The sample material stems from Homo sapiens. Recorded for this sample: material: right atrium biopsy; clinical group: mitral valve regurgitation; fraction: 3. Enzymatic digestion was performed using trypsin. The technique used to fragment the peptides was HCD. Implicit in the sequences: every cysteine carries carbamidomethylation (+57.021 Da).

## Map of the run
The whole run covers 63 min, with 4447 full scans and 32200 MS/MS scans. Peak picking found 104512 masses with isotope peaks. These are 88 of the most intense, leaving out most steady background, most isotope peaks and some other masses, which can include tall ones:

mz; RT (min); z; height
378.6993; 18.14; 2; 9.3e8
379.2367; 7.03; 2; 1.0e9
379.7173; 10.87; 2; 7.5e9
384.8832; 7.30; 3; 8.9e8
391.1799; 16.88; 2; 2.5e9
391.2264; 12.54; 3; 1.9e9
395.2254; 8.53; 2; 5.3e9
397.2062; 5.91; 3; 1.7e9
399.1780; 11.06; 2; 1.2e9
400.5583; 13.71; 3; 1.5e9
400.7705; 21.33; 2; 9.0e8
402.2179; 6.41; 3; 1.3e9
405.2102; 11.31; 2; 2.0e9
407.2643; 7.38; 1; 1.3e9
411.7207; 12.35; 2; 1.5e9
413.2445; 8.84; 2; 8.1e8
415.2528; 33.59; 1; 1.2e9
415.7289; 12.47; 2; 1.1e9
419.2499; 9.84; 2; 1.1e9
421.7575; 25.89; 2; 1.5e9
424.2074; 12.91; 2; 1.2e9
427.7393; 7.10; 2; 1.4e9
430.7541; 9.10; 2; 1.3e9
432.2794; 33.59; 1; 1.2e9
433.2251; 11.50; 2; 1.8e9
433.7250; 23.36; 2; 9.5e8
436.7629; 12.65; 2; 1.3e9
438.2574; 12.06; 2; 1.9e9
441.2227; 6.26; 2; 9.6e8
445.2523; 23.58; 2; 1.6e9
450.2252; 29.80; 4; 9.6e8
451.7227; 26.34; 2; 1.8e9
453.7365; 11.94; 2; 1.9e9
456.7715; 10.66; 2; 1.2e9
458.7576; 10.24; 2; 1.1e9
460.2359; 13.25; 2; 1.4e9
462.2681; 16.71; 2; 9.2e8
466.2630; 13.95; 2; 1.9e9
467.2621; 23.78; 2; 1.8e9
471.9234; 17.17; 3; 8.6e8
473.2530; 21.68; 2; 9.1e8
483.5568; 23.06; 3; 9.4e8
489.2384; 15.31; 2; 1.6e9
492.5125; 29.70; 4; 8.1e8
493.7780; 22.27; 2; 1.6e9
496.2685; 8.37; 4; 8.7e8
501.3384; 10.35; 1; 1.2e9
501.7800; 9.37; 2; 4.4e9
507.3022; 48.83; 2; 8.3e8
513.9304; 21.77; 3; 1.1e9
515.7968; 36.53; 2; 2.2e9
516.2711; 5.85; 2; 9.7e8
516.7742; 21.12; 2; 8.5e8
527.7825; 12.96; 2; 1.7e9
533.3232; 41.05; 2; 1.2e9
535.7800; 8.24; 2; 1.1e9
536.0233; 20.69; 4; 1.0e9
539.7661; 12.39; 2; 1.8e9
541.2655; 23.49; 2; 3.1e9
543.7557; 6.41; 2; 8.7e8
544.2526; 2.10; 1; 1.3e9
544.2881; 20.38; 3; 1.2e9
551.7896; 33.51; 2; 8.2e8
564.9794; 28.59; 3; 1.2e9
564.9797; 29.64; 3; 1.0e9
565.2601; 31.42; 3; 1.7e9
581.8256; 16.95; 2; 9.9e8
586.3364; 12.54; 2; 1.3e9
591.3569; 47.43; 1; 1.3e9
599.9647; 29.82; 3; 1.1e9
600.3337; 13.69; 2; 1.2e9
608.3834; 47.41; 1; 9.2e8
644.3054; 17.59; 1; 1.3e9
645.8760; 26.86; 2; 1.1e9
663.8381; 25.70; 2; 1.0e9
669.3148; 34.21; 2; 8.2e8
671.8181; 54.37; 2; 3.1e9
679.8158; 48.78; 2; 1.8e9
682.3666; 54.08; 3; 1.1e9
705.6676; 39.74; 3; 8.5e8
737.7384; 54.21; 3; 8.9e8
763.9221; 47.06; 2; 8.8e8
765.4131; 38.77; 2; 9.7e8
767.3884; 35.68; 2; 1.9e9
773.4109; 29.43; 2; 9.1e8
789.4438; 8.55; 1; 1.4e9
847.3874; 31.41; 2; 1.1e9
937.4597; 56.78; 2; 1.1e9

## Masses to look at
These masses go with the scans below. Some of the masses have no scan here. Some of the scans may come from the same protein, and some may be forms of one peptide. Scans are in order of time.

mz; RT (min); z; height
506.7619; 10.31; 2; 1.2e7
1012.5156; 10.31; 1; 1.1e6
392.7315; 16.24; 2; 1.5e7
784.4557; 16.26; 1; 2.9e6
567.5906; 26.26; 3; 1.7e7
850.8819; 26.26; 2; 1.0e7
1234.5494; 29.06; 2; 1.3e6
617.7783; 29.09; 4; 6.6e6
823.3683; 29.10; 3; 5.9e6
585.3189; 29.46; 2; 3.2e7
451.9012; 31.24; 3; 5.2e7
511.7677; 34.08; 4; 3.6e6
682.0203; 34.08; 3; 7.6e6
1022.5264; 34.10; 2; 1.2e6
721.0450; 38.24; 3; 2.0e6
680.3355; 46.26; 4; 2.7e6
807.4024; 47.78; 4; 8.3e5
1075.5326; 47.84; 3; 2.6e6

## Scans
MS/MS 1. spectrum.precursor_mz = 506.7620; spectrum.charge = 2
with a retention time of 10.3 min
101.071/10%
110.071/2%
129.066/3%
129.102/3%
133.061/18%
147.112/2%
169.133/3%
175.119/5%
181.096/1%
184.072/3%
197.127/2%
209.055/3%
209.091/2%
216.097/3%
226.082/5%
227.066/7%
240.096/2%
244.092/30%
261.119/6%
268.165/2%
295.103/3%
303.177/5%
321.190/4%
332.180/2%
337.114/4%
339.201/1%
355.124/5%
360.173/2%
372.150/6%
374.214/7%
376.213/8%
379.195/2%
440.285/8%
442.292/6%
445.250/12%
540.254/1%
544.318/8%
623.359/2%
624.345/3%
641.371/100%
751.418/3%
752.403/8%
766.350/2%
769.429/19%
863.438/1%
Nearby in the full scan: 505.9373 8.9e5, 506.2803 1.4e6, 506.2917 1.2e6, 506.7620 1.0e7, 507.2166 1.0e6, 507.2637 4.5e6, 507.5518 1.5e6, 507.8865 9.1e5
Candidates, best first:
1. DQQPVAAGAR, almost certain, 99%
Labelled peaks: Imm-Q at 101.07 | internal AG at 129.07 | internal PV-CO at 169.13 | y(1) at 175.12 | internal PV at 197.13 | a(2) at 216.10 | b(2)-H2O at 226.08 | b(2)-NH3 at 227.07 | b(2) at 244.09 | internal PVA at 268.17 | y(3) at 303.18 | y(7)^2 at 321.19 | internal PVAA at 339.20 | b(3)-NH3 at 355.12 | b(3) at 372.15 | y(4) at 374.21 | y(5) at 445.25 | y(6) at 544.32 | y(7)-NH3 at 624.35 | y(7) at 641.37 | y(8)-NH3 at 752.40 | y(8) at 769.43

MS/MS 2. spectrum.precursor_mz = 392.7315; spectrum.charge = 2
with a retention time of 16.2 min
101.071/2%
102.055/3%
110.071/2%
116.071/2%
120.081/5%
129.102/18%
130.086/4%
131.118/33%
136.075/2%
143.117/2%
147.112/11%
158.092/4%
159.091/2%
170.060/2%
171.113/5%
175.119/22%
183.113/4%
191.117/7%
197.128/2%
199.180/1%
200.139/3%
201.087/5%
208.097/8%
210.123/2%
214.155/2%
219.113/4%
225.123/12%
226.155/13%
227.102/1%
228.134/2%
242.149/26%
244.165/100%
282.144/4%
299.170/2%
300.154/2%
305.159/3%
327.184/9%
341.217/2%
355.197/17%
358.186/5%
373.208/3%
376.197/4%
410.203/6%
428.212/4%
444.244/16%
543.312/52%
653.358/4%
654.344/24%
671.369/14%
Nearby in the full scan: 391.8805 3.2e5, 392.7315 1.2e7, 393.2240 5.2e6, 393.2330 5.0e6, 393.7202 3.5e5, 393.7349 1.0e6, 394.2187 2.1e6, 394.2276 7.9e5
Candidates, best first:
1. LQVAEPK, almost certain, 99%
Labelled peaks: Imm-Q at 101.07 | Imm-E at 102.06 | y(1)-H2O at 129.10 | y(1)-NH3 at 130.09 | internal VA-CO at 143.12 | y(1) at 147.11 | internal VA at 171.11 | internal QV-CO at 200.14 | internal AE at 201.09 | a(2) at 214.16 | b(2)-NH3 at 225.12 | y(2)-H2O at 226.16 | internal EP at 227.10 | internal QV at 228.13 | b(2) at 242.15 | y(2) at 244.17 | internal VAE-H2O at 282.14 | internal QVA at 299.17 | internal VAE at 300.15 | y(6)-H2O^2 at 327.18 | b(3) at 341.22 | y(3)-H2O at 355.20 | y(3) at 373.21 | internal QVAE at 428.21 | y(4) at 444.24 | y(5) at 543.31 | y(6)-H2O at 653.36 | y(6)-NH3 at 654.34 | y(6) at 671.37

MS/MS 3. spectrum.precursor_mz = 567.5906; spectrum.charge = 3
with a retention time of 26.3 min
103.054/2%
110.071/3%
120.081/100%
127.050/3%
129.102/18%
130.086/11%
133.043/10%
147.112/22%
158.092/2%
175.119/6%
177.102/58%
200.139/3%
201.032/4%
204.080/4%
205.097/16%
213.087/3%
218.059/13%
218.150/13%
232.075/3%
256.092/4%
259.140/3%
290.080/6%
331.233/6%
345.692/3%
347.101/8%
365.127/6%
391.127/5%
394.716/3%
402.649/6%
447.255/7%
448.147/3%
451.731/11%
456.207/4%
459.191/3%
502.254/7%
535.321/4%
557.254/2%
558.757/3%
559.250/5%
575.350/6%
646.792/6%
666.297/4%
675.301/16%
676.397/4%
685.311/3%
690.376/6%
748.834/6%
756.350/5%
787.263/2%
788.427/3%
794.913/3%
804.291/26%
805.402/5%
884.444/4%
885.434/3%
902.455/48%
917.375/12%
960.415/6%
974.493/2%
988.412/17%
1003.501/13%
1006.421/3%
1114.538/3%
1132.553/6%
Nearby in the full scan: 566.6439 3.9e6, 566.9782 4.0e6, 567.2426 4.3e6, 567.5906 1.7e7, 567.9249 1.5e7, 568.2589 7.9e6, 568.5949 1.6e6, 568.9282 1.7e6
Candidates, best first:
1. GFFGCETPDDKTQAK, almost certain, 99%
Labelled peaks: Imm-F at 120.08 | y(1)-H2O at 129.10 | y(1)-NH3 at 130.09 | Imm-C(cam) at 133.04 | y(1) at 147.11 | a(2) at 177.10 | y(2)-H2O at 200.14 | b(2) at 205.10 | internal PD at 213.09 | internal GC at 218.06 | y(2) at 218.15 | internal CE at 290.08 | y(6)^2 at 345.69 | internal GCE at 347.10 | internal FGC at 365.13 | internal CET at 391.13 | y(4) at 447.26 | internal GCET at 448.15 | y(8)^2 at 451.73 | internal PDDK at 456.21 | y(9)^2 at 502.25 | internal PDDKT at 557.25 | y(5) at 575.35 | y(11)^2 at 646.79 | y(12)-H2O^2 at 666.30 | y(12)^2 at 675.30 | internal PDDKTQ at 685.31 | y(6) at 690.38 | y(13)^2 at 748.83 | y(7) at 805.40 | y(8)-H2O at 884.44 | y(8)-NH3 at 885.43 | y(8) at 902.46 | y(9) at 1003.50 | y(10)-H2O at 1114.54 | y(10) at 1132.55

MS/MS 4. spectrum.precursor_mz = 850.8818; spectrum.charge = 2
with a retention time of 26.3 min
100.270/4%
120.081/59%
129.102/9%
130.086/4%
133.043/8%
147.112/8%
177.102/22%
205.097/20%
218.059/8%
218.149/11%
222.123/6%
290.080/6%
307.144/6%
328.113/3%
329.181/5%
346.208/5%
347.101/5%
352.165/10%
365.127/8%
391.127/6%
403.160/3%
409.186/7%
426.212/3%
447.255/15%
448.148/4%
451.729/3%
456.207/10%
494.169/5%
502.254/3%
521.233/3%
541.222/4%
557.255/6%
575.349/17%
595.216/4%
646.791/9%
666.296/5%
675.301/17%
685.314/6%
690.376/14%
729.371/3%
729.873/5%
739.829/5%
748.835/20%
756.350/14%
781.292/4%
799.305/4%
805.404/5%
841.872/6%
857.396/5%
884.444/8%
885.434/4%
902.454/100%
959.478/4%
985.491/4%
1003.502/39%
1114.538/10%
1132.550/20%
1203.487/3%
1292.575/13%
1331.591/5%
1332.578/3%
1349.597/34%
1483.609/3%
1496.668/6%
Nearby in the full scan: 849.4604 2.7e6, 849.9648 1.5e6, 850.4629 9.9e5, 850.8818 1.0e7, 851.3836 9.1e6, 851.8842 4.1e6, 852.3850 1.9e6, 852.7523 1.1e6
Same neutral mass as scan 3, at another charge and at about the same time. The peaks in common include that scan's y(8), y(8)^2, y(9), y(9)^2, y(10), y(11)^2, y(12)^2 and y(13)^2.
Candidates, best first:
1. GFFGCETPDDKTQAK, almost certain, 99%
Labelled peaks: Imm-F at 120.08 | y(1)-H2O at 129.10 | y(1)-NH3 at 130.09 | Imm-C(cam) at 133.04 | y(1) at 147.11 | a(2) at 177.10 | b(2) at 205.10 | internal GC at 218.06 | y(2) at 218.15 | internal CE at 290.08 | internal PDD at 328.11 | y(3)-NH3 at 329.18 | y(3) at 346.21 | internal GCE at 347.10 | b(3) at 352.17 | internal FGC at 365.13 | internal CET at 391.13 | b(4) at 409.19 | y(4) at 447.26 | internal GCET at 448.15 | y(8)^2 at 451.73 | internal PDDK at 456.21 | internal FGCE at 494.17 | y(9)^2 at 502.25 | internal PDDKT at 557.26 | y(5) at 575.35 | y(11)^2 at 646.79 | y(12)-H2O^2 at 666.30 | y(12)^2 at 675.30 | internal PDDKTQ at 685.31 | y(6) at 690.38 | y(13)-H2O^2 at 739.83 | y(13)^2 at 748.84 | b(7)-H2O at 781.29 | b(7) at 799.31 | y(7) at 805.40 | precursor-H2O^2 at 841.87 | y(8)-H2O at 884.44 | y(8)-NH3 at 885.43 | y(8) at 902.45 | y(9)-H2O at 985.49 | y(9) at 1003.50 | y(10)-H2O at 1114.54 | y(10) at 1132.55 | y(11) at 1292.58 | y(12)-H2O at 1331.59 | y(12)-NH3 at 1332.58 | y(12) at 1349.60 | b(13) at 1483.61 | y(13) at 1496.67

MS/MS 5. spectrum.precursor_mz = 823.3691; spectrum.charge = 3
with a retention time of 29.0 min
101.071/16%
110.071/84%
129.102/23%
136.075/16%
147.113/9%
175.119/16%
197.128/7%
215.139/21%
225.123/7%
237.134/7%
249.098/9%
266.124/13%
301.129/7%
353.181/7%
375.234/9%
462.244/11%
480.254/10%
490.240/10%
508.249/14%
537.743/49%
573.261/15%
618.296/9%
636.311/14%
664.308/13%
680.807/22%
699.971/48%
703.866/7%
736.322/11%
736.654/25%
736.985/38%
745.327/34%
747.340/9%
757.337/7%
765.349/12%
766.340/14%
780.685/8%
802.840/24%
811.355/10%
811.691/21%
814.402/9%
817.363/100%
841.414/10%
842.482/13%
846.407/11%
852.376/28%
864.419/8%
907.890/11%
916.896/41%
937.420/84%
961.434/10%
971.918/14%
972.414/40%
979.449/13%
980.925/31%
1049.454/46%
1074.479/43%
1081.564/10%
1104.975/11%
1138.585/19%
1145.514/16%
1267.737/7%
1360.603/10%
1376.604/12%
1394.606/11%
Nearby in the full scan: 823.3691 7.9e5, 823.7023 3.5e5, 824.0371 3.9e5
Candidates, best first:
1. ELQHQEVDEGGTAHLCCELSR, almost certain, 99%
Labelled peaks: Imm-Q at 101.07 | Imm-H at 110.07 | y(1) at 175.12 | a(2) at 215.14 | b(2)-H2O at 225.12 | internal QH at 266.12 | b(3)-H2O at 353.18 | y(3) at 375.23 | a(4) at 480.25 | b(4)-H2O at 490.24 | b(4) at 508.25 | y(8)^2 at 537.74 | y(9)^2 at 573.26 | b(5)-H2O at 618.30 | b(5) at 636.31 | y(5) at 664.31 | y(12)^2 at 680.81 | y(18)^3 at 699.97 | y(13)-H2O^2 at 736.32 | y(13)^2 at 745.33 | b(6)-H2O at 747.34 | b(14)-H2O^2 at 757.34 | b(6) at 765.35 | b(14)^2 at 766.34 | y(14)^2 at 802.84 | precursor-H2O^3 at 817.36 | b(7)-H2O at 846.41 | y(15)^2 at 852.38 | b(7) at 864.42 | y(16)-H2O^2 at 907.89 | y(16)^2 at 916.90 | y(7) at 937.42 | b(8)-H2O at 961.43 | y(17)-H2O^2 at 971.92 | y(17)-NH3^2 at 972.41 | b(8) at 979.45 | y(17)^2 at 980.93 | y(18)^2 at 1049.45 | y(8) at 1074.48 | y(19)-NH3^2 at 1104.98 | y(9) at 1145.51 | y(12) at 1360.60 | b(13)-H2O at 1376.60 | b(13) at 1394.61

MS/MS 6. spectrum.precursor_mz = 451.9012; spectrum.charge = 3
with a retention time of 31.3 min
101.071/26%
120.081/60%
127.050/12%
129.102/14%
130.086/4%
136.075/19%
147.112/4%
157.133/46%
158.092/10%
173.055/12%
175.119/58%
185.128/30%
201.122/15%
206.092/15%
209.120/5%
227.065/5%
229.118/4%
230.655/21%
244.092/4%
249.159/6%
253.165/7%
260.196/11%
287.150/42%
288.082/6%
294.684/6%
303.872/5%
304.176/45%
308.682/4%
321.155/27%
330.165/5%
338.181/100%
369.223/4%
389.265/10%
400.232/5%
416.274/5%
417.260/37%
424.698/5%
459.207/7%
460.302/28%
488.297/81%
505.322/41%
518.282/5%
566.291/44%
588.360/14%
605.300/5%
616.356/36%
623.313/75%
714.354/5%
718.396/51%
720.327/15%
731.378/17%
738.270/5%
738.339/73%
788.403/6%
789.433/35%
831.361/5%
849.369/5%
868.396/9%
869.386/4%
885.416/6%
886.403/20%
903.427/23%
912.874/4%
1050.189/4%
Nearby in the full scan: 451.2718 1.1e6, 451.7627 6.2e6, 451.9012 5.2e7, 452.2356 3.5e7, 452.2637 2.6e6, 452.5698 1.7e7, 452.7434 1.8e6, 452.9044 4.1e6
Candidates, best first:
1. FRLAQDGDLYR, almost certain, 99%
Labelled peaks: Imm-Q at 101.07 | Imm-F at 120.08 | Imm-Y at 136.08 | internal LA-CO at 157.13 | y(1)-NH3 at 158.09 | internal DG at 173.06 | y(1) at 175.12 | internal LA at 185.13 | internal DL-CO at 201.12 | internal DL at 229.12 | internal QD at 244.09 | b(2)-NH3 at 287.15 | internal DGD at 288.08 | b(2) at 304.18 | b(5)^2 at 308.68 | y(2)-NH3 at 321.16 | y(2) at 338.18 | a(3) at 389.27 | b(3)-NH3 at 400.23 | b(3) at 417.26 | y(7)-H2O^2 at 424.70 | a(4) at 460.30 | b(4) at 488.30 | y(4) at 566.29 | a(5) at 588.36 | y(5)-H2O at 605.30 | b(5) at 616.36 | y(5) at 623.31 | b(6)-NH3 at 714.35 | y(6)-H2O at 720.33 | b(6) at 731.38 | y(6) at 738.34 | b(7) at 788.40 | y(7)-NH3 at 849.37 | b(8)-H2O at 885.42 | b(8)-NH3 at 886.40 | b(8) at 903.43

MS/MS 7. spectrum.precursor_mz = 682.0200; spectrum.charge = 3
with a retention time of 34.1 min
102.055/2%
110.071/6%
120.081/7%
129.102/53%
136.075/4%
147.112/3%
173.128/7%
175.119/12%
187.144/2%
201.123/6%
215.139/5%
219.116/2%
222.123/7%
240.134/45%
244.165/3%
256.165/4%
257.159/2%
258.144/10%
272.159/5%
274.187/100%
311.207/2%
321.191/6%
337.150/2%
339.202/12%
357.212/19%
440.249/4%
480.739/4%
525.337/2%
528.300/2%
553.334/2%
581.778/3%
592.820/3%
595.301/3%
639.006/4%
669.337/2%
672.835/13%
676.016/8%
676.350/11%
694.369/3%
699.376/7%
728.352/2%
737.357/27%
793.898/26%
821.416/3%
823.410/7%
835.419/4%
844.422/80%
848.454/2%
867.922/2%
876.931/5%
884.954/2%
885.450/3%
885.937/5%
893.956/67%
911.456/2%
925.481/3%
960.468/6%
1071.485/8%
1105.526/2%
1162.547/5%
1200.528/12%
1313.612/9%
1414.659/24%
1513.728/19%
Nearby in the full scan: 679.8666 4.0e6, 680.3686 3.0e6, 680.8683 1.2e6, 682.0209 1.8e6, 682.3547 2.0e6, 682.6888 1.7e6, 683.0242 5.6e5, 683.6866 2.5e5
Candidates, best first:
1. EKVTLECELSRPNVDVR, almost certain, 99%
Labelled peaks: a(1) at 102.06 | y(1) at 175.12 | internal TL-CO at 187.14 | internal TL at 215.14 | b(2)-H2O at 240.13 | y(2)-NH3 at 257.16 | b(2) at 258.14 | y(2) at 274.19 | b(3)-H2O at 339.20 | b(3) at 357.21 | b(4)-H2O at 440.25 | y(9)^2 at 528.30 | b(5)-H2O at 553.33 | y(10)^2 at 592.82 | y(16)^3 at 639.01 | y(11)^2 at 672.84 | precursor-H2O^3 at 676.02 | precursor-NH3^3 at 676.35 | y(6) at 699.38 | y(12)-H2O^2 at 728.35 | y(12)^2 at 737.36 | y(13)^2 at 793.90 | y(14)-H2O^2 at 835.42 | y(14)^2 at 844.42 | b(15)-H2O^2 at 876.93 | y(15)-H2O^2 at 884.95 | y(15)-NH3^2 at 885.45 | b(15)^2 at 885.94 | y(15)^2 at 893.96 | y(8)-NH3 at 925.48
Another precursor seems to contribute: TVAMHEVFLCR [z=2] - b(2) at 201.12 | b(3) at 272.16 | y(4) at 595.30 | y(5) at 694.37 | y(6) at 823.41 | y(7) at 960.47 | y(9) at 1162.55

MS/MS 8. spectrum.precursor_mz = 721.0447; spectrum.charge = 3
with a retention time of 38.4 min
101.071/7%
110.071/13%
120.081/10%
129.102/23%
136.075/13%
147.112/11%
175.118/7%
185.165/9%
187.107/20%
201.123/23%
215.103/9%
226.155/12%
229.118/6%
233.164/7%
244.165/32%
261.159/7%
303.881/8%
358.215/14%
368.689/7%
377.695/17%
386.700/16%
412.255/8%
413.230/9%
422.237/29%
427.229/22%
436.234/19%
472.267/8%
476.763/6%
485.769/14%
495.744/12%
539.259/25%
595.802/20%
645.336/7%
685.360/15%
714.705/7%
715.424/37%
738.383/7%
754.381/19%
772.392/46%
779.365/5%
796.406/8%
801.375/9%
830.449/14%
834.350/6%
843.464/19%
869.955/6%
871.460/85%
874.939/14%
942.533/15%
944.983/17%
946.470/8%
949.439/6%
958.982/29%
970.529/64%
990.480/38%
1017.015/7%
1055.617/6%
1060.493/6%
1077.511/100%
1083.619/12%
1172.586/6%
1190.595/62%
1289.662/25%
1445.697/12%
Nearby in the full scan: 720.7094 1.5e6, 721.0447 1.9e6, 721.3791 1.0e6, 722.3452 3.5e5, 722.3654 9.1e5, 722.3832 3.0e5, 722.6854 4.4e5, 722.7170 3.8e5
Candidates, best first:
1. TGRELQSVVLSCDFRPAPK at M+1, almost certain, 99%
Labelled peaks: Imm-Q at 101.07 | Imm-F at 120.08 | y(1)-H2O at 129.10 | y(1) at 147.11 | internal SV at 187.11 | internal LS at 201.12 | y(2)-H2O at 226.16 | y(2) at 244.17 | y(6)^2 at 358.22 | b(7)-H2O^2 at 377.70 | b(7)^2 at 386.70 | y(4) at 412.26 | b(8)-H2O^2 at 427.23 | b(8)^2 at 436.23 | internal FRPA at 472.27 | b(9)-H2O^2 at 476.76 | b(9)^2 at 485.77 | y(8)^2 at 495.74 | y(9)^2 at 539.26 | y(10)^2 at 595.80 | y(11)^2 at 645.34 | b(6) at 685.36 | precursor-H2O^3 at 714.71 | y(6) at 715.42 | y(13)^2 at 738.38 | b(7)-H2O at 754.38 | b(7) at 772.39 | y(7) at 830.45 | a(8) at 843.46 | b(8) at 871.46 | b(15)^2 at 874.94 | a(9) at 942.53 | b(17)^2 at 958.98 | b(9) at 970.53 | y(8) at 990.48 | a(10) at 1055.62 | y(9)-NH3 at 1060.49 | y(9) at 1077.51 | b(10) at 1083.62 | y(10)-H2O at 1172.59 | y(10) at 1190.60 | y(11) at 1289.66 | b(13) at 1445.70

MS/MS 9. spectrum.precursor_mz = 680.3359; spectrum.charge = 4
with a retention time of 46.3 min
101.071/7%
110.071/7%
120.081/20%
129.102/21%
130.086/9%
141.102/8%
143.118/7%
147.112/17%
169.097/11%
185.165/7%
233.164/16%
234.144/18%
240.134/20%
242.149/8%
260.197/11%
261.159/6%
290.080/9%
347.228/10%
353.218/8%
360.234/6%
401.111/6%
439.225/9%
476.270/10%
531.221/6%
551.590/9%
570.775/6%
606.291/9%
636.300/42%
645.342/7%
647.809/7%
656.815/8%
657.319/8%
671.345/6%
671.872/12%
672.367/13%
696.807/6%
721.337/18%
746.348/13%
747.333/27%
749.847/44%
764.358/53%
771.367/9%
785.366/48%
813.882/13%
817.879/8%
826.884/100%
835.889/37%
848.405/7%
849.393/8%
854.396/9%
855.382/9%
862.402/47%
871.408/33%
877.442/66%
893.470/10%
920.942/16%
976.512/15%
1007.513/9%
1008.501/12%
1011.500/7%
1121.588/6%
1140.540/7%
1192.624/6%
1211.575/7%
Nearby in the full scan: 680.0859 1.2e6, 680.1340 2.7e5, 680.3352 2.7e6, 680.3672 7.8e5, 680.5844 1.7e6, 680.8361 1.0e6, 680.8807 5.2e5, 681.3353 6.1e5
Candidates, best first:
1. FIEDVRNHEATEGATAVLQCELSK at M+1, almost certain, 99%
Labelled peaks: Imm-Q at 101.07 | Imm-H at 110.07 | Imm-F at 120.08 | y(1)-H2O at 129.10 | y(1)-NH3 at 130.09 | y(1) at 147.11 | a(2) at 233.16 | y(2) at 234.14 | internal LQ at 242.15 | b(2) at 261.16 | internal CE at 290.08 | y(3) at 347.23 | y(7)^2 at 439.23 | y(4) at 476.27 | internal LQCE at 531.22 | b(9)^2 at 570.78 | b(10)^2 at 606.29 | y(5) at 636.30 | b(11)-H2O^2 at 647.81 | b(11)^2 at 656.82 | b(11)^2 isotope at 657.32 | b(12)^2 at 721.34 | y(6)-H2O at 746.35 | y(6)-NH3 at 747.33 | b(13)^2 at 749.85 | y(6) at 764.36 | b(14)^2 at 785.37 | b(15)-H2O^2 at 826.88 | b(15)^2 at 835.89 | b(16)-H2O^2 at 862.40 | b(16)^2 at 871.41 | y(7) at 877.44 | b(17)^2 at 920.94 | y(8) at 976.51 | b(8) at 1011.50 | b(9) at 1140.54 | b(10) at 1211.58

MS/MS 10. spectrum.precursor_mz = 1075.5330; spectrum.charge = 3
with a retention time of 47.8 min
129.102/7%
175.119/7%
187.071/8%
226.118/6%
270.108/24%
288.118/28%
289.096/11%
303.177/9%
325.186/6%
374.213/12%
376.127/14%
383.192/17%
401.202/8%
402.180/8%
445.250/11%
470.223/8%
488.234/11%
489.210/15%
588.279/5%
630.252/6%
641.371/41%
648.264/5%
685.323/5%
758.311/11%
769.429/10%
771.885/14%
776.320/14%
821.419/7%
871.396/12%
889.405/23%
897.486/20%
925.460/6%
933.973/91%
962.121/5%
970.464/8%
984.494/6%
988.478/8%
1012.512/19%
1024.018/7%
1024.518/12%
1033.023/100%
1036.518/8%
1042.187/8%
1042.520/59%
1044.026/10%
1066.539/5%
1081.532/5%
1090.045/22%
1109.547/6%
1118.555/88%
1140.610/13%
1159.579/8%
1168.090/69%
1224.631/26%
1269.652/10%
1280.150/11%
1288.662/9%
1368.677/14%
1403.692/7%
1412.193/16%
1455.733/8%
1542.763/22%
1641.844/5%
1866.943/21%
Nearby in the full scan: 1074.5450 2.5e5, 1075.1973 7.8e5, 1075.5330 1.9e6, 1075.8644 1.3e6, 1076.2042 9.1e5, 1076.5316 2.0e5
Candidates, best first:
1. DATLSCQIVGNPTPQVSWEKDQQPVAAGAR at M+1, almost certain, 99%
Labelled peaks: y(1) at 175.12 | b(2) at 187.07 | internal PQ at 226.12 | b(3)-H2O at 270.11 | b(3) at 288.12 | internal CQ at 289.10 | y(3) at 303.18 | internal PQV at 325.19 | y(4) at 374.21 | internal SCQ at 376.13 | b(4)-H2O at 383.19 | b(4) at 401.20 | internal CQI at 402.18 | y(5) at 445.25 | b(5)-H2O at 470.22 | b(5) at 488.23 | internal LSCQ at 489.21 | b(6)-H2O at 630.25 | y(7) at 641.37 | b(6) at 648.26 | b(7)-H2O at 758.31 | y(8) at 769.43 | y(14)^2 at 771.89 | b(7) at 776.32 | y(15)^2 at 821.42 | b(8)-H2O at 871.40 | b(8) at 889.41 | y(9) at 897.49 | y(17)-NH3^2 at 925.46 | y(17)^2 at 933.97 | b(9)-H2O at 970.46 | y(18)^2 at 984.49 | b(9) at 988.48 | y(10) at 1012.51 | y(19)-H2O^2 at 1024.02 | y(19)-NH3^2 at 1024.52 | y(19)^2 at 1033.02 | y(20)-NH3^2 at 1081.53 | y(20)^2 at 1090.05 | y(21)-H2O^2 at 1109.55 | y(21)^2 at 1118.56 | y(11) at 1140.61 | y(22)-NH3^2 at 1159.58 | y(22)^2 at 1168.09 | y(23)^2 at 1224.63 | y(12) at 1269.65 | y(24)-NH3^2 at 1280.15 | y(24)^2 at 1288.66 | y(25)^2 at 1368.68 | y(26)^2 at 1412.19 | y(13) at 1455.73 | y(14) at 1542.76 | y(15) at 1641.84 | y(17) at 1866.94

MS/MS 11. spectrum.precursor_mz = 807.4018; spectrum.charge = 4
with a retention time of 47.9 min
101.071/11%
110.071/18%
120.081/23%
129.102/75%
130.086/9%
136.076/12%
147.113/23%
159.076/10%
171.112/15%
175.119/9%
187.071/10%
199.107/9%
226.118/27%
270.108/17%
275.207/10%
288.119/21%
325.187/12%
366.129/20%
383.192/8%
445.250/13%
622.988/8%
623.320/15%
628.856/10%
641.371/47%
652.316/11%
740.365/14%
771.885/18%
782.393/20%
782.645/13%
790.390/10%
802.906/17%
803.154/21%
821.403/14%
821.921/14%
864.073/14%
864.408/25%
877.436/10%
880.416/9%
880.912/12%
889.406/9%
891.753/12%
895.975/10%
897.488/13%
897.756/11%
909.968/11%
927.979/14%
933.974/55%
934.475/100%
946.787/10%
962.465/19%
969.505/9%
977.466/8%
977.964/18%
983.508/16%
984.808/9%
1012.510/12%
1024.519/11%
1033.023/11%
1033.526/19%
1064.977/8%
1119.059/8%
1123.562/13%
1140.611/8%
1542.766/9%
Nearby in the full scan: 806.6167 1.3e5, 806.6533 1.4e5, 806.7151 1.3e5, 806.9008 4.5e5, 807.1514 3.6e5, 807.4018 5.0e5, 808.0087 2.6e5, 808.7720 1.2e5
Candidates, best first:
1. DATLSCQIVGNPTPQVSWEKDQQPVAAGAR at M+3, highly likely, 85%
Labelled peaks: Imm-Q at 101.07 | a(2) at 159.08 | y(1) at 175.12 | b(2) at 187.07 | b(3)-H2O at 270.11 | b(3) at 288.12 | internal PQV at 325.19 | b(4)-H2O at 383.19 | y(5) at 445.25 | y(17)^3 at 622.99 | y(17)^3 isotope at 623.32 | y(7) at 641.37 | y(14)^2 at 771.89 | b(8) at 889.41 | y(9) at 897.49 | y(17)^2 at 933.97 | y(17)^2 isotope at 934.48 | y(10) at 1012.51 | y(19)-NH3^2 at 1024.52 | y(19)^2 at 1033.02 | y(19)^2 isotope at 1033.53 | y(11) at 1140.61 | y(14) at 1542.77

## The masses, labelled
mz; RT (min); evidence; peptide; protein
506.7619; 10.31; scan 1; DQQPVAAGAR; OBSCN
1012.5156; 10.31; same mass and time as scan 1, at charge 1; DQQPVAAGAR; OBSCN
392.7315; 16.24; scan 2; LQVAEPK; a variant or close relative of OBSCN
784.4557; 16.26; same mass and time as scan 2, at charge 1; LQVAEPK; a variant or close relative of OBSCN
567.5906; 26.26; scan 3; GFFGCETPDDKTQAK; OBSCN
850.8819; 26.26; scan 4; GFFGCETPDDKTQAK; OBSCN
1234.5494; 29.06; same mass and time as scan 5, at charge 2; ELQHQEVDEGGTAHLCCELSR; OBSCN
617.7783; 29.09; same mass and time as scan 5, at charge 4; ELQHQEVDEGGTAHLCCELSR; OBSCN
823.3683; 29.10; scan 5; ELQHQEVDEGGTAHLCCELSR; OBSCN
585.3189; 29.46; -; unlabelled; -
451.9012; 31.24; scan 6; FRLAQDGDLYR; OBSCN
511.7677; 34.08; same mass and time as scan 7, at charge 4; EKVTLECELSRPNVDVR; OBSCN
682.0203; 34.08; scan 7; EKVTLECELSRPNVDVR; OBSCN
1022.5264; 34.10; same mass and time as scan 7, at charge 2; EKVTLECELSRPNVDVR; OBSCN
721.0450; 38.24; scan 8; TGRELQSVVLSCDFRPAPK at M+1; OBSCN
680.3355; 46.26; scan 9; FIEDVRNHEATEGATAVLQCELSK at M+1; a variant or close relative of OBSCN
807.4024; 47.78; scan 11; DATLSCQIVGNPTPQVSWEKDQQPVAAGAR at M+3; OBSCN
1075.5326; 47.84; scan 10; DATLSCQIVGNPTPQVSWEKDQQPVAAGAR at M+1; OBSCN

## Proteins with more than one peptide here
- Scans 1, 2, 3, 4, 5, 6, 7, 8, 9, 10 and 11: 9 peptides of Obscurin (OBSCN, Q5VST9) or of its close relatives.